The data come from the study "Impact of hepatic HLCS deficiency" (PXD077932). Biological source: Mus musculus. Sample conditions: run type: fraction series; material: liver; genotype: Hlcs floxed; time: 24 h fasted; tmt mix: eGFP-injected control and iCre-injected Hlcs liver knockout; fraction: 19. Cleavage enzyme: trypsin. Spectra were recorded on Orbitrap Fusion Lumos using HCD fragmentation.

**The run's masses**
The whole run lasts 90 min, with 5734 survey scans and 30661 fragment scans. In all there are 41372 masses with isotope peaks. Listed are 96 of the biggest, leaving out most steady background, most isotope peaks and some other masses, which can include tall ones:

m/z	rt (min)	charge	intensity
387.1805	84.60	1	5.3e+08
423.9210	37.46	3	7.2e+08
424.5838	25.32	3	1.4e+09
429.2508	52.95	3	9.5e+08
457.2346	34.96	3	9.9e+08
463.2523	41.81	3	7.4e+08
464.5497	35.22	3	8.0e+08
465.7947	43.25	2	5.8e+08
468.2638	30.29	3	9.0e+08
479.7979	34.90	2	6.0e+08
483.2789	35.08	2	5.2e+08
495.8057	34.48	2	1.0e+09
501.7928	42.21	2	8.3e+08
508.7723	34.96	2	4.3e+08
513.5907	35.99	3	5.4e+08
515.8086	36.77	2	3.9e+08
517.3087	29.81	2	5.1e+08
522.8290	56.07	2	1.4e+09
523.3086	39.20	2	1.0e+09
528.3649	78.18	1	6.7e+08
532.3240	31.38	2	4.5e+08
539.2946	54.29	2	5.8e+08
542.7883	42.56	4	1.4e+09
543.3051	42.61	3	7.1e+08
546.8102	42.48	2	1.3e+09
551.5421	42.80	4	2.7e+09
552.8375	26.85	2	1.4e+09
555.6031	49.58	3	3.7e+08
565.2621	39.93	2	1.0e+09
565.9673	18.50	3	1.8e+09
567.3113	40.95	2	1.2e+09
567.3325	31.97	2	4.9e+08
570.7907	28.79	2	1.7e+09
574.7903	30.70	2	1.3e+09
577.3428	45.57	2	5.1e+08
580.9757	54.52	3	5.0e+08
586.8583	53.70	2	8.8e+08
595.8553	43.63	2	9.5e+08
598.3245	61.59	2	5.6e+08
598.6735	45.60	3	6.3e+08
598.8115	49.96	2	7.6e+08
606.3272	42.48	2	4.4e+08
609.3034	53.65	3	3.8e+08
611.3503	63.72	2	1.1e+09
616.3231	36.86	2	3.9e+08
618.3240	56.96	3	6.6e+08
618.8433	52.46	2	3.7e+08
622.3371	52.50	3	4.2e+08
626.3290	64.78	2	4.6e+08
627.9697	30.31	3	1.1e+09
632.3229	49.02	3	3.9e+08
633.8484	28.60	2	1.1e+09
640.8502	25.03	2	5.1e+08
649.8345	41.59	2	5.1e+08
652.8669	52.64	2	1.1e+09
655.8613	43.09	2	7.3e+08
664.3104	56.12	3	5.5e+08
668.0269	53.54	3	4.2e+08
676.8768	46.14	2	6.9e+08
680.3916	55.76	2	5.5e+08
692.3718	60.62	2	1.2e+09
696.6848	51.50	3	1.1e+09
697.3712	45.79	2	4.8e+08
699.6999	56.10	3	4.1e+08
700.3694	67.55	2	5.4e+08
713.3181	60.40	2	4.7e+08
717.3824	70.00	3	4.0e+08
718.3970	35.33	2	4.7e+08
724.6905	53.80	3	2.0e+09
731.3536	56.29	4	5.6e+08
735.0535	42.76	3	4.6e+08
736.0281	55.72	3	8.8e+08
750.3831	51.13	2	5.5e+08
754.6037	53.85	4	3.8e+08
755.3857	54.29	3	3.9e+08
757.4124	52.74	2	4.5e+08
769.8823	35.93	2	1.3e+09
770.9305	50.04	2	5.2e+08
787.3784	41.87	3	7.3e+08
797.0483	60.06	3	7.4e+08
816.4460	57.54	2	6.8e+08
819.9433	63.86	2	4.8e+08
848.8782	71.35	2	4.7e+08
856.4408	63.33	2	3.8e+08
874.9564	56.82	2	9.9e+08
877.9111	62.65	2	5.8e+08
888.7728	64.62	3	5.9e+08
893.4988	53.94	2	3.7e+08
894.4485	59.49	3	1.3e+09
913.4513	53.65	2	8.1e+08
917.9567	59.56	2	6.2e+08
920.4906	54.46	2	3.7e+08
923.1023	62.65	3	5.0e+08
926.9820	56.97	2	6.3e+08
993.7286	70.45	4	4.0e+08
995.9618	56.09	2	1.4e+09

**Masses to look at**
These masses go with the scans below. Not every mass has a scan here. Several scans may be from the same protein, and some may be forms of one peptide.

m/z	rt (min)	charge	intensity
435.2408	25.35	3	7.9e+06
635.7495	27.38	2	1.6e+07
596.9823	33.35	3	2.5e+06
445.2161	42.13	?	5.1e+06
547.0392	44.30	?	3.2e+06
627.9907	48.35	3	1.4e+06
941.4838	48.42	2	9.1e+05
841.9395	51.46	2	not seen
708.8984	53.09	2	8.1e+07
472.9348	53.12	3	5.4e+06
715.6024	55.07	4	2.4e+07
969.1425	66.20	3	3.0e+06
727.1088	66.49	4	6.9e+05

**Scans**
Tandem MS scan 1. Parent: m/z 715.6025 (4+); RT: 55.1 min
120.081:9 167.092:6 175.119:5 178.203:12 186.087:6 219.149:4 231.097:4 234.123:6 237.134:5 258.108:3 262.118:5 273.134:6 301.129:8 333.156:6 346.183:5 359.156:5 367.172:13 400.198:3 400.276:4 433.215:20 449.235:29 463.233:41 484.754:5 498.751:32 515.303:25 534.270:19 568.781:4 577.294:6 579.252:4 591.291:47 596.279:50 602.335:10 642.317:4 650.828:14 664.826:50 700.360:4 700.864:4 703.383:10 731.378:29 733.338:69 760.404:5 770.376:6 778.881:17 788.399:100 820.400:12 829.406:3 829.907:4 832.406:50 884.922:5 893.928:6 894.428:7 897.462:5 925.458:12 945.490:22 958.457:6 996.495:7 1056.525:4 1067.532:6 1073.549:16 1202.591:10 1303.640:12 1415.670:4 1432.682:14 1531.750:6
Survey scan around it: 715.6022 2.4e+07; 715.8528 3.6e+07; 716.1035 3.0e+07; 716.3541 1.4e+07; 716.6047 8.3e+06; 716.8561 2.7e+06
Peaks accounted for: 175.119 (y1); 346.183 (y3); 433.215 (y4); 596.279 (y5); 733.338 (y6); 367.172 (y6++); 832.406 (y7); 945.490 (y8); 1073.549 (y9); 1202.591 (y10); 1303.640 (y11); 1432.682 (y12); 1531.750 (y13); 400.276 (b2); 515.303 (b3); 602.335 (b4); 731.378 (b5); 788.399 (b6); 925.458 (b7); 463.233 (b7++); 996.495 (b8); 498.751 (b8++); 1067.532 (b9); 534.270 (b9++); 591.291 (b10++); 664.826 (b11++); 778.881 (b13++); 829.406 (b14++); 893.928 (b15++); 579.252 (y5-NH3); 1056.525 (y9-NH3); 820.400 (b14-H2O++); 884.922 (b15-H2O++); 703.383 (a5); 760.404 (a6); 897.462 (a7); 186.087 (internal-AN); 231.097 (internal-ET); 234.123 (internal-NF-CO); 237.134 (internal-VH); 258.108 (internal-EQ); 262.118 (internal-NF); 273.134 (internal-HY-CO); 301.129 (internal-HY); 333.156 (internal-ANF); 359.156 (internal-TEQ); 400.198 (internal-VHY); 120.081 (F immonium); 829.907 (b14++ iso1); 894.428 (b15++ iso1)
Top candidate: (tmt)-GIDSEGHAANFVETEQIVHYSGNR (prob. 99%)

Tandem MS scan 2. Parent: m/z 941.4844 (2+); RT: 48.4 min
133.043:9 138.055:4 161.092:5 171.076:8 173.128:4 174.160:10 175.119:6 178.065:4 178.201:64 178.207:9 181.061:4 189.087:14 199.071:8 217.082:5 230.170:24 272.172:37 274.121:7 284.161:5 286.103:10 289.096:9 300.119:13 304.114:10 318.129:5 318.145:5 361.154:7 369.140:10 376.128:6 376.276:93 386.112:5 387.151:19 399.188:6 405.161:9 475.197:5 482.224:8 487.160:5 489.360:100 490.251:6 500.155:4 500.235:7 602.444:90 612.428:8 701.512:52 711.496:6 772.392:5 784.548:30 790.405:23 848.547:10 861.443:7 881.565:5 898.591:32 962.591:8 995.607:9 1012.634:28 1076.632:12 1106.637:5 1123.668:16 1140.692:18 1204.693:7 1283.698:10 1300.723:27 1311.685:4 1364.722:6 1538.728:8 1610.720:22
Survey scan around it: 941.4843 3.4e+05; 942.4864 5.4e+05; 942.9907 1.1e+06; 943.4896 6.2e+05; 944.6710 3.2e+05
Peaks accounted for: 376.276 (y1); 489.360 (y2); 602.444 (y3); 701.512 (y4); 848.547 (y5); 962.591 (y6); 1076.632 (y7); 1204.693 (y8); 1364.722 (y9); 189.087 (b2); 318.129 (b3); 405.161 (b4); 784.548 (y5-CH4SO); 898.591 (y6-CH4SO); 1012.634 (y7-CH4SO); 1140.692 (y8-CH4SO); 1300.723 (y9-CH4SO); 171.076 (b2-H2O); 300.119 (b3-H2O); 387.151 (b4-H2O); 500.235 (b5-H2O); 161.092 (a2); 199.071 (internal-SE-H2O); 217.082 (internal-SE); 274.121 (internal-LC(cam)); 286.103 (internal-SES-H2O); 289.096 (internal-C(cam)Q); 304.114 (internal-SES); 361.154 (internal-SLC(cam)); 376.128 (internal-NNM(ox)); 475.197 (internal-NNM(ox)V); 133.043 (C(cam) immonium); 230.170 (cleaved tag)
Top candidate: TSESLC(cam)QNNM(ox)VILK(tmt) (prob. 99%)

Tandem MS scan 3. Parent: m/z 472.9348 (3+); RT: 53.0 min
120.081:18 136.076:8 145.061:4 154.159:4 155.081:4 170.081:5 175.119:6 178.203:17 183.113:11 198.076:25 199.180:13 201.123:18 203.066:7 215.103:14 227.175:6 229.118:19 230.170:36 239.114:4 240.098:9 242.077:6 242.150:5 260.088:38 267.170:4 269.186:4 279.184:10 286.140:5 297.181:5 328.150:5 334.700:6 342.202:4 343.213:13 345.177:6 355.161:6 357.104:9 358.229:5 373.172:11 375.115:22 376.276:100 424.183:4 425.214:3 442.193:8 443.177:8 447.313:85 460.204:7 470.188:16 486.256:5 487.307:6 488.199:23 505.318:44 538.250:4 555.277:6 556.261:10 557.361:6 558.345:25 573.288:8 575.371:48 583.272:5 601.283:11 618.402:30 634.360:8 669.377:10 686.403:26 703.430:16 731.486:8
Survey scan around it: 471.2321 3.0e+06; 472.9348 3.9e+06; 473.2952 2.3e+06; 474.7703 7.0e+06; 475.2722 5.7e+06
Peaks accounted for: 376.276 (y1); 447.313 (y2); 575.371 (y3); 703.430 (y4); 229.118 (b2); 373.172 (b4); 488.199 (b5); 601.283 (b6); 557.361 (y3-H2O); 558.345 (y3-NH3); 686.403 (y4-NH3); 355.161 (b4-H2O); 470.188 (b5-H2O); 583.272 (b6-H2O); 201.123 (a2); 345.177 (a4); 460.204 (a5); 573.288 (a6); 145.061 (internal-SG); 199.180 (internal-LL-CO); 203.066 (internal-DS); 227.175 (internal-LL); 242.077 (internal-DSG-H2O); 242.150 (internal-LQ); 260.088 (internal-DSG); 286.140 (internal-GDL); 342.202 (internal-DLL); 375.115 (internal-DSGD); 230.170 (cleaved tag)
Top candidate: LDSGDLLQQAK(tmt) (prob. 99%)

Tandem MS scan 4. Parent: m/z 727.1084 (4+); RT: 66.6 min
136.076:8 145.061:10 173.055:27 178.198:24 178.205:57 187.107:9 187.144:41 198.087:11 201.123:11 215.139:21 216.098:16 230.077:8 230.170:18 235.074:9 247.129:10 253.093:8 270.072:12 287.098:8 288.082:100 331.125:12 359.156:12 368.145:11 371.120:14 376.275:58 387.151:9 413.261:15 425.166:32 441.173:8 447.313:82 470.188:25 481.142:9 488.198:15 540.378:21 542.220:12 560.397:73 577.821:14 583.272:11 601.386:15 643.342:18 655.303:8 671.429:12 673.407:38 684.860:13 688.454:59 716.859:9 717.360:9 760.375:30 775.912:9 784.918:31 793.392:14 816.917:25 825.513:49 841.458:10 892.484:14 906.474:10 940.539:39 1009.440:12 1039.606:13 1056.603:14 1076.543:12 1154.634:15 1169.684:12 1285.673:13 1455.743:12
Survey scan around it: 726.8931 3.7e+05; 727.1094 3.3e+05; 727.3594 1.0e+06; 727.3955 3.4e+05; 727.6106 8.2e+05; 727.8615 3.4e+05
Peaks accounted for: 376.275 (y1); 447.313 (y2); 560.397 (y3); 688.454 (y4); 825.513 (y5); 413.261 (y5++); 940.539 (y6); 1039.606 (y7); 1154.634 (y8); 577.821 (y8++); 1285.673 (y9); 643.342 (y9++); 716.859 (y10++); 760.375 (y11++); 816.917 (y12++); 173.055 (b2); 288.082 (b3); 387.151 (b4); 488.198 (b5); 671.429 (y4-NH3); 684.860 (y10-CH4SO++); 1455.743 (y11-CH4SO); 784.918 (y12-CH4SO++); 270.072 (b3-H2O); 470.188 (b5-H2O); 583.272 (b6-H2O); 145.061 (a2); 359.156 (a4); 187.144 (internal-TI-CO); 198.087 (internal-TN-H2O); 201.123 (internal-VT); 215.139 (internal-TI); 216.098 (internal-TN); 230.077 (internal-ND); 235.074 (internal-SM(ox)); 253.093 (internal-DH); 287.098 (internal-NDG); 331.125 (internal-TND); 481.142 (internal-SM(ox)MD); 230.170 (cleaved tag); 717.360 (y10++ iso1)
Top candidate: DGDVTITNDGATILSM(ox)MDVDHQIAK(tmt) (prob. 98%)

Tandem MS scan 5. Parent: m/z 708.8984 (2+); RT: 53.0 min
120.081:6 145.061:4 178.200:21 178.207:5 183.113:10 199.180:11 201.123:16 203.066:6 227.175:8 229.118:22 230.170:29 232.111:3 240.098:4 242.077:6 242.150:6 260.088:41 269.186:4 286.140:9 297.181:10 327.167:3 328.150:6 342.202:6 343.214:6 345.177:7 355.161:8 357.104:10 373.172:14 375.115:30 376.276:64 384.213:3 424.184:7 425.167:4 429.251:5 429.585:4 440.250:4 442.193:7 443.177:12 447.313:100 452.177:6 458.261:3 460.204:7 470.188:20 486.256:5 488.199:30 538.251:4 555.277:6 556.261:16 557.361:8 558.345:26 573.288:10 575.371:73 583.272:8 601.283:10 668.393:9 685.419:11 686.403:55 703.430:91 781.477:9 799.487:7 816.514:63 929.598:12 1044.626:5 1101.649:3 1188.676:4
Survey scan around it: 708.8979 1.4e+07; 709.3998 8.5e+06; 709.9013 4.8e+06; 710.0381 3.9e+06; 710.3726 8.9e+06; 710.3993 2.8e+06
The same neutral mass as scan 3, at another charge and at about the same time. Shared peaks include that scan's b2, b4, b5, b6, y1, y2, y3 and y4.
Peaks accounted for: 376.276 (y1); 447.313 (y2); 575.371 (y3); 703.430 (y4); 816.514 (y5); 929.598 (y6); 1044.626 (y7); 1101.649 (y8); 1188.676 (y9); 229.118 (b2); 373.172 (b4); 488.199 (b5); 601.283 (b6); 557.361 (y3-H2O); 558.345 (y3-NH3); 685.419 (y4-H2O); 686.403 (y4-NH3); 799.487 (y5-NH3); 355.161 (b4-H2O); 470.188 (b5-H2O); 583.272 (b6-H2O); 201.123 (a2); 345.177 (a4); 460.204 (a5); 573.288 (a6); 145.061 (internal-SG); 199.180 (internal-LL-CO); 203.066 (internal-DS); 227.175 (internal-LL); 242.077 (internal-DSG-H2O); 242.150 (internal-LQ); 260.088 (internal-DSG); 286.140 (internal-GDL); 342.202 (internal-DLL); 375.115 (internal-DSGD); 230.170 (cleaved tag)
Top candidate: LDSGDLLQQAK(tmt) (prob. 99%)

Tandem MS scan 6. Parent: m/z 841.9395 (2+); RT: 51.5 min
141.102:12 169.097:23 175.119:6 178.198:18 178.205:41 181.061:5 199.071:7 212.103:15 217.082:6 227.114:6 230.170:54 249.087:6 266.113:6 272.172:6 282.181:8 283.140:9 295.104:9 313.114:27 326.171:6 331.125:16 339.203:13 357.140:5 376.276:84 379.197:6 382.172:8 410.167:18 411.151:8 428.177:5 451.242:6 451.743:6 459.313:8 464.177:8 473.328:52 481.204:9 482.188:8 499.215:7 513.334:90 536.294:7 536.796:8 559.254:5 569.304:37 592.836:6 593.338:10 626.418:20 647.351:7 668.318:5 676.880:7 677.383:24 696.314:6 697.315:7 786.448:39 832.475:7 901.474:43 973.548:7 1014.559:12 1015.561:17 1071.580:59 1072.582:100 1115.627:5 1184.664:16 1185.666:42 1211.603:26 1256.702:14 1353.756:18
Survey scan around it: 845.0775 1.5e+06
Peaks accounted for: 376.276 (y1); 513.334 (y2); 626.418 (y3); 786.448 (y4); 901.474 (y5); 1014.559 (y6); 1071.580 (y7); 536.294 (y7++); 1184.664 (y8); 592.836 (y8++); 676.880 (y10++); 217.082 (b2); 331.125 (b3); 428.177 (b4); 499.215 (b5); 199.071 (b2-H2O); 313.114 (b3-H2O); 410.167 (b4-H2O); 411.151 (b4-NH3); 481.204 (b5-H2O); 482.188 (b5-NH3); 141.102 (internal-PA-CO); 169.097 (internal-PA); 212.103 (internal-NP); 282.181 (internal-PAL); 283.140 (internal-NPA); 339.203 (internal-PALG); 230.170 (cleaved tag); 536.796 (y7++ iso1)
Top candidate: ESNPALGIDC(cam)LHK(tmt) (prob. 99%)

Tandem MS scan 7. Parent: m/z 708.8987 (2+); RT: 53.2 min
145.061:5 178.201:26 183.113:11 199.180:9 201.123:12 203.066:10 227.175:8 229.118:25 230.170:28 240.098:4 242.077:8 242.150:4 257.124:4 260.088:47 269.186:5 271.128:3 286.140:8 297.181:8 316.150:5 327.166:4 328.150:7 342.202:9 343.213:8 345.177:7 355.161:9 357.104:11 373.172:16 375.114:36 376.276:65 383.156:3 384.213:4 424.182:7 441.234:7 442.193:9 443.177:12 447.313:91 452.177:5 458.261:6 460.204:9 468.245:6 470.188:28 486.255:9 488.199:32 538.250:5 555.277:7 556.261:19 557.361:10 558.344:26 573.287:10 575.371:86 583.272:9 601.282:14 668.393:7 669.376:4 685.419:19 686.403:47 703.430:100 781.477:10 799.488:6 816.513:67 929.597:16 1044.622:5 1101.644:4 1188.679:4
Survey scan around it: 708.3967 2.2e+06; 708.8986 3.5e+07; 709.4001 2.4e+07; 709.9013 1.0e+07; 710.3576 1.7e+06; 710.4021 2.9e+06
The same neutral mass as scan 3, in a different charge state and at about the same time. Shared peaks include that scan's b2, b4, b5, b6, y1, y2, y3 and y4.
Peaks accounted for: 376.276 (y1); 447.313 (y2); 575.371 (y3); 703.430 (y4); 816.513 (y5); 929.597 (y6); 1044.622 (y7); 1101.644 (y8); 1188.679 (y9); 229.118 (b2); 316.150 (b3); 373.172 (b4); 488.199 (b5); 601.282 (b6); 557.361 (y3-H2O); 558.344 (y3-NH3); 685.419 (y4-H2O); 686.403 (y4-NH3); 799.488 (y5-NH3); 355.161 (b4-H2O); 470.188 (b5-H2O); 583.272 (b6-H2O); 201.123 (a2); 345.177 (a4); 460.204 (a5); 573.287 (a6); 145.061 (internal-SG); 199.180 (internal-LL-CO); 203.066 (internal-DS); 227.175 (internal-LL); 242.077 (internal-DSG-H2O); 242.150 (internal-LQ); 257.124 (internal-QQ); 260.088 (internal-DSG); 286.140 (internal-GDL); 342.202 (internal-DLL); 375.114 (internal-DSGD); 230.170 (cleaved tag)
Top candidate: LDSGDLLQQAK(tmt) (prob. 99%)

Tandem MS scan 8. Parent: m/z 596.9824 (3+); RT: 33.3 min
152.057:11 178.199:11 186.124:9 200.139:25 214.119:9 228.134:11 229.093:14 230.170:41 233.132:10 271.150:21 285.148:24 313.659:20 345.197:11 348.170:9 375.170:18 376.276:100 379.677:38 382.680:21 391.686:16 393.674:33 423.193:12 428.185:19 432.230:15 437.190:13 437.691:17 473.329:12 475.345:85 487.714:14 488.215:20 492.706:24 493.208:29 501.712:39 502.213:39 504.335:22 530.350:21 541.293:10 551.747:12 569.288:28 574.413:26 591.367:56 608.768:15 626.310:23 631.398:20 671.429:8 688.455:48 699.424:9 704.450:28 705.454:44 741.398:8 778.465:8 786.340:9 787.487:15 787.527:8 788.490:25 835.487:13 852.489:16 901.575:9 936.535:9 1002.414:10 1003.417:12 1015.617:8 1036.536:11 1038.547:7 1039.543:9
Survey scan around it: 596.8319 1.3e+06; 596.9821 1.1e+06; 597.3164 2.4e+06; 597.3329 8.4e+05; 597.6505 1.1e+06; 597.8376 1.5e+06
Peaks accounted for: 376.276 (y1); 475.345 (y2); 574.413 (y3); 688.455 (y4); 787.527 (y5); 345.197 (b1); 432.230 (b2); 569.288 (b3); 285.148 (b3++); 626.310 (b4); 313.659 (b4++); 786.340 (b5); 393.674 (b5++); 437.190 (b6++); 1002.414 (b7); 501.712 (b7++); 671.429 (y4-NH3); 428.185 (b6-H2O++); 492.706 (b7-H2O++); 541.293 (a3); 186.124 (internal-VN-CO); 214.119 (internal-VN); 230.170 (cleaved tag); 493.208 (b7-H2O++ iso1); 502.213 (b7++ iso1); 1003.417 (b7 iso1)
Top candidate: (tmt)-DSHGC(cam)SEVNVVK(tmt) (prob. 99%)

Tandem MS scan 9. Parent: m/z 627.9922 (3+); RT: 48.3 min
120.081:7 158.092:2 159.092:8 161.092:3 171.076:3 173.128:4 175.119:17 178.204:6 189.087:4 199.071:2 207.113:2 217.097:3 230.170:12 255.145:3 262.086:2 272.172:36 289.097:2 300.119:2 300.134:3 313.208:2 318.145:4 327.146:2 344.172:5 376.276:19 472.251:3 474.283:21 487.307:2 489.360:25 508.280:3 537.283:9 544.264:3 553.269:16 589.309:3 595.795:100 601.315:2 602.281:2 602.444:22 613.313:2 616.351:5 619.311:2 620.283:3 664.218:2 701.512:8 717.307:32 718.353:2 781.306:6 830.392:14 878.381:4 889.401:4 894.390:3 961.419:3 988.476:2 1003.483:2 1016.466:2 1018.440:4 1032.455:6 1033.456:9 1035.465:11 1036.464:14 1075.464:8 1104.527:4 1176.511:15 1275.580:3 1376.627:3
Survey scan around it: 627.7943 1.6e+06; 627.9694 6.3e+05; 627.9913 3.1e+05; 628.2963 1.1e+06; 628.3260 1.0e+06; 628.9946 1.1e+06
The same neutral mass as scan 2, at another charge and at about the same time. Shared peaks include that scan's b2, y1, y2, y3 and y4.
Peaks accounted for: 376.276 (y1); 489.360 (y2); 602.444 (y3); 701.512 (y4); 189.087 (b2); 171.076 (b2-H2O); 300.119 (b3-H2O); 161.092 (a2); 230.170 (cleaved tag)
Top candidate: TSESLC(cam)QNNM(ox)VILK(tmt) (prob. 85%); anything else (prob. 15%)

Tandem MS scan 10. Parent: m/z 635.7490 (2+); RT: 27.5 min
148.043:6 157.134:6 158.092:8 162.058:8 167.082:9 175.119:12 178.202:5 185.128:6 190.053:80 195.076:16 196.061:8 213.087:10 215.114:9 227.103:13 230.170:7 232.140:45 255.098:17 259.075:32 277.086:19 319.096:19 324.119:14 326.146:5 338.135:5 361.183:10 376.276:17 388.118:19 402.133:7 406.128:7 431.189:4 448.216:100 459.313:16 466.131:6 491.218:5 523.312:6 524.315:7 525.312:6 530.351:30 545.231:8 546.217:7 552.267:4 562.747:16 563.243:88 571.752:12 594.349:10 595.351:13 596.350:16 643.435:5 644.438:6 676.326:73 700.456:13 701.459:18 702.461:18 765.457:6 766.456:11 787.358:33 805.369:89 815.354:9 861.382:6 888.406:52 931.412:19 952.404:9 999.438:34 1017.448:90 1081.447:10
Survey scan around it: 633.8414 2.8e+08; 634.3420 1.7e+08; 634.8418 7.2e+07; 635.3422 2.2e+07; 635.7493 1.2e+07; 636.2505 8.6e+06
Peaks accounted for: 175.119 (y1); 232.140 (y2); 361.183 (y3); 448.216 (y4); 563.243 (y5); 676.326 (y6); 805.369 (y7); 952.404 (y8); 1081.447 (y9); 190.053 (b1); 319.096 (b2); 466.131 (b3); 158.092 (y1-NH3); 215.114 (y2-NH3); 431.189 (y4-NH3); 545.231 (y5-H2O); 546.217 (y5-NH3); 787.358 (y7-H2O); 888.406 (y8-CH4SO); 1017.448 (y9-CH4SO); 255.098 (b2-CH4SO); 402.133 (b3-CH4SO); 162.058 (a1); 259.075 (internal-EM(ox)-H2O); 277.086 (internal-EM(ox)); 388.118 (internal-EM(ox)E-H2O); 406.128 (internal-EM(ox)E)
Top candidate: (ac)-M(ox)EM(ox)ELDSEGR (prob. 99%)

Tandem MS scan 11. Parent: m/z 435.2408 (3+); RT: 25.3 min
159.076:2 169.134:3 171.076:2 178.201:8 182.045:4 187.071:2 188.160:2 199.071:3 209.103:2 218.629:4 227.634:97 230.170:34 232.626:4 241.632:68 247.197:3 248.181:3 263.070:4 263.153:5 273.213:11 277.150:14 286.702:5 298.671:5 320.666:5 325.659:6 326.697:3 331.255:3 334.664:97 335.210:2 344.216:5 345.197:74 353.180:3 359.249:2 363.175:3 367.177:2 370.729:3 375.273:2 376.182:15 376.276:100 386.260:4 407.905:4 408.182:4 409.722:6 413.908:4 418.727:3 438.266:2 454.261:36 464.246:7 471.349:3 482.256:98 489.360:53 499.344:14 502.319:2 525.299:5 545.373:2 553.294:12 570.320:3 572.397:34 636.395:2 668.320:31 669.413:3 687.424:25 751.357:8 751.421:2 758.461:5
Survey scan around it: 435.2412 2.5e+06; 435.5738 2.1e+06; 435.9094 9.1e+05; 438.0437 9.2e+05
Peaks accounted for: 376.276 (y1); 489.360 (y2); 636.395 (y3); 751.421 (y4); 345.197 (b1); 482.256 (b2); 241.632 (b2++); 553.294 (b3); 277.150 (b3++); 668.320 (b4); 334.664 (b4++); 408.182 (b5++); 359.249 (y1-NH3); 471.349 (y2-H2O); 572.397 (y3-CH4SO); 687.424 (y4-CH4SO); 758.461 (y5-CH4SO); 464.246 (b2-H2O); 232.626 (b2-H2O++); 325.659 (b4-H2O++); 751.357 (b5-CH4SO); 454.261 (a2); 525.299 (a3); 413.908 (precursor-CH4SO+++); 159.076 (internal-AD-CO); 187.071 (internal-AD); 209.103 (internal-HA); 263.070 (internal-DM(ox)); 230.170 (cleaved tag)
Top candidate: (tmt)-DHADM(ox)LK(tmt) (prob. 99%)

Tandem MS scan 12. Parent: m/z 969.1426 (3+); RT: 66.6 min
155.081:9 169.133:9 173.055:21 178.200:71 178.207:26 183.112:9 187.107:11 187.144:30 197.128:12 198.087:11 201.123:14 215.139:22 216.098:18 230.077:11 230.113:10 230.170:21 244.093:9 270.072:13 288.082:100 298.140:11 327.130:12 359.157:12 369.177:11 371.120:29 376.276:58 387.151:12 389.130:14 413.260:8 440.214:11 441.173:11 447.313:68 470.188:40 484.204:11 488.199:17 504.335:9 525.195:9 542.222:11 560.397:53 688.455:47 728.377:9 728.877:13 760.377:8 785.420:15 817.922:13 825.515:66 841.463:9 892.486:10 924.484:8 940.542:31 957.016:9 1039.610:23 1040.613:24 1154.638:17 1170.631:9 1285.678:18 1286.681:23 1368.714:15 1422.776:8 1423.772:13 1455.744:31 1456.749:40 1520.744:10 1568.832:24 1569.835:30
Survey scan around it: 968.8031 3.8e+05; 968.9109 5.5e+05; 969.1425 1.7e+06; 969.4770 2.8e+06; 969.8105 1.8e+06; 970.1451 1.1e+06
Same neutral mass as scan 4, in a different charge state and at about the same time. The peaks in common include scan 4's y4, y5, y5++, y6, y7, y8, y9 and y11++.
Peaks accounted for: 376.276 (y1); 447.313 (y2); 560.397 (y3); 688.455 (y4); 825.515 (y5); 413.260 (y5++); 940.542 (y6); 1039.610 (y7); 1154.638 (y8); 1285.678 (y9); 760.377 (y11++); 173.055 (b2); 288.082 (b3); 387.151 (b4); 488.199 (b5); 1368.714 (y10-CH4SO); 1455.744 (y11-CH4SO); 728.377 (y11-CH4SO++); 1568.832 (y12-CH4SO); 270.072 (b3-H2O); 470.188 (b5-H2O); 359.157 (a4); 183.112 (internal-VT-H2O); 187.144 (internal-TI-CO); 197.128 (internal-TI-H2O); 198.087 (internal-TN-H2O); 201.123 (internal-VT); 215.139 (internal-TI); 216.098 (internal-TN); 230.077 (internal-ND); 230.113 (internal-GAT); 244.093 (internal-DGA); 230.170 (cleaved tag); 728.877 (y11-CH4SO++ iso1); 1040.613 (y7 iso1); 1286.681 (y9 iso1); 1456.749 (y11-CH4SO iso1); 1569.835 (y12-CH4SO iso1)
Top candidate: DGDVTITNDGATILSM(ox)MDVDHQIAK(tmt) (prob. 95%)

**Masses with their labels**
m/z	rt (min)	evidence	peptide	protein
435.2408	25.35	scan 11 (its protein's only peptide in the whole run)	(tmt)-DHADM(ox)LK(tmt)	Ggcx (rests on one peptide)
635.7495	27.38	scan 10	(ac)-M(ox)EM(ox)ELDSEGR	Naprt
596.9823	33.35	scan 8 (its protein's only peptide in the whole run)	(tmt)-DSHGC(cam)SEVNVVK(tmt)	Zfand1 (rests on one peptide)
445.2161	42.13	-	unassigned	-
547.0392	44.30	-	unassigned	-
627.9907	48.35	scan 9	TSESLC(cam)QNNM(ox)VILK(tmt)	Xpo1
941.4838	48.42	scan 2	TSESLC(cam)QNNM(ox)VILK(tmt)	Xpo1
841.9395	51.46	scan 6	ESNPALGIDC(cam)LHK(tmt)	Cct5
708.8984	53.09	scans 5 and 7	LDSGDLLQQAK(tmt)	Naprt
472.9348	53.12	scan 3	LDSGDLLQQAK(tmt)	Naprt
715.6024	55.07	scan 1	(tmt)-GIDSEGHAANFVETEQIVHYSGNR	Sacm1l
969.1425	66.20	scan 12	DGDVTITNDGATILSM(ox)MDVDHQIAK(tmt)	Cct5
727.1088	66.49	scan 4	DGDVTITNDGATILSM(ox)MDVDHQIAK(tmt)	Cct5

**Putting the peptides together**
- Scans 3, 5, 7 and 10: 2 peptides of Nicotinate phosphoribosyltransferase (Naprt, Q8CC86). These scans cover residues 1-10 and 319-329 of its 538 residues.
- Scans 4, 6 and 12: 2 peptides of T-complex protein 1 subunit epsilon (Cct5, P80316). These scans cover residues 65-89 and 484-496 of its 541 residues.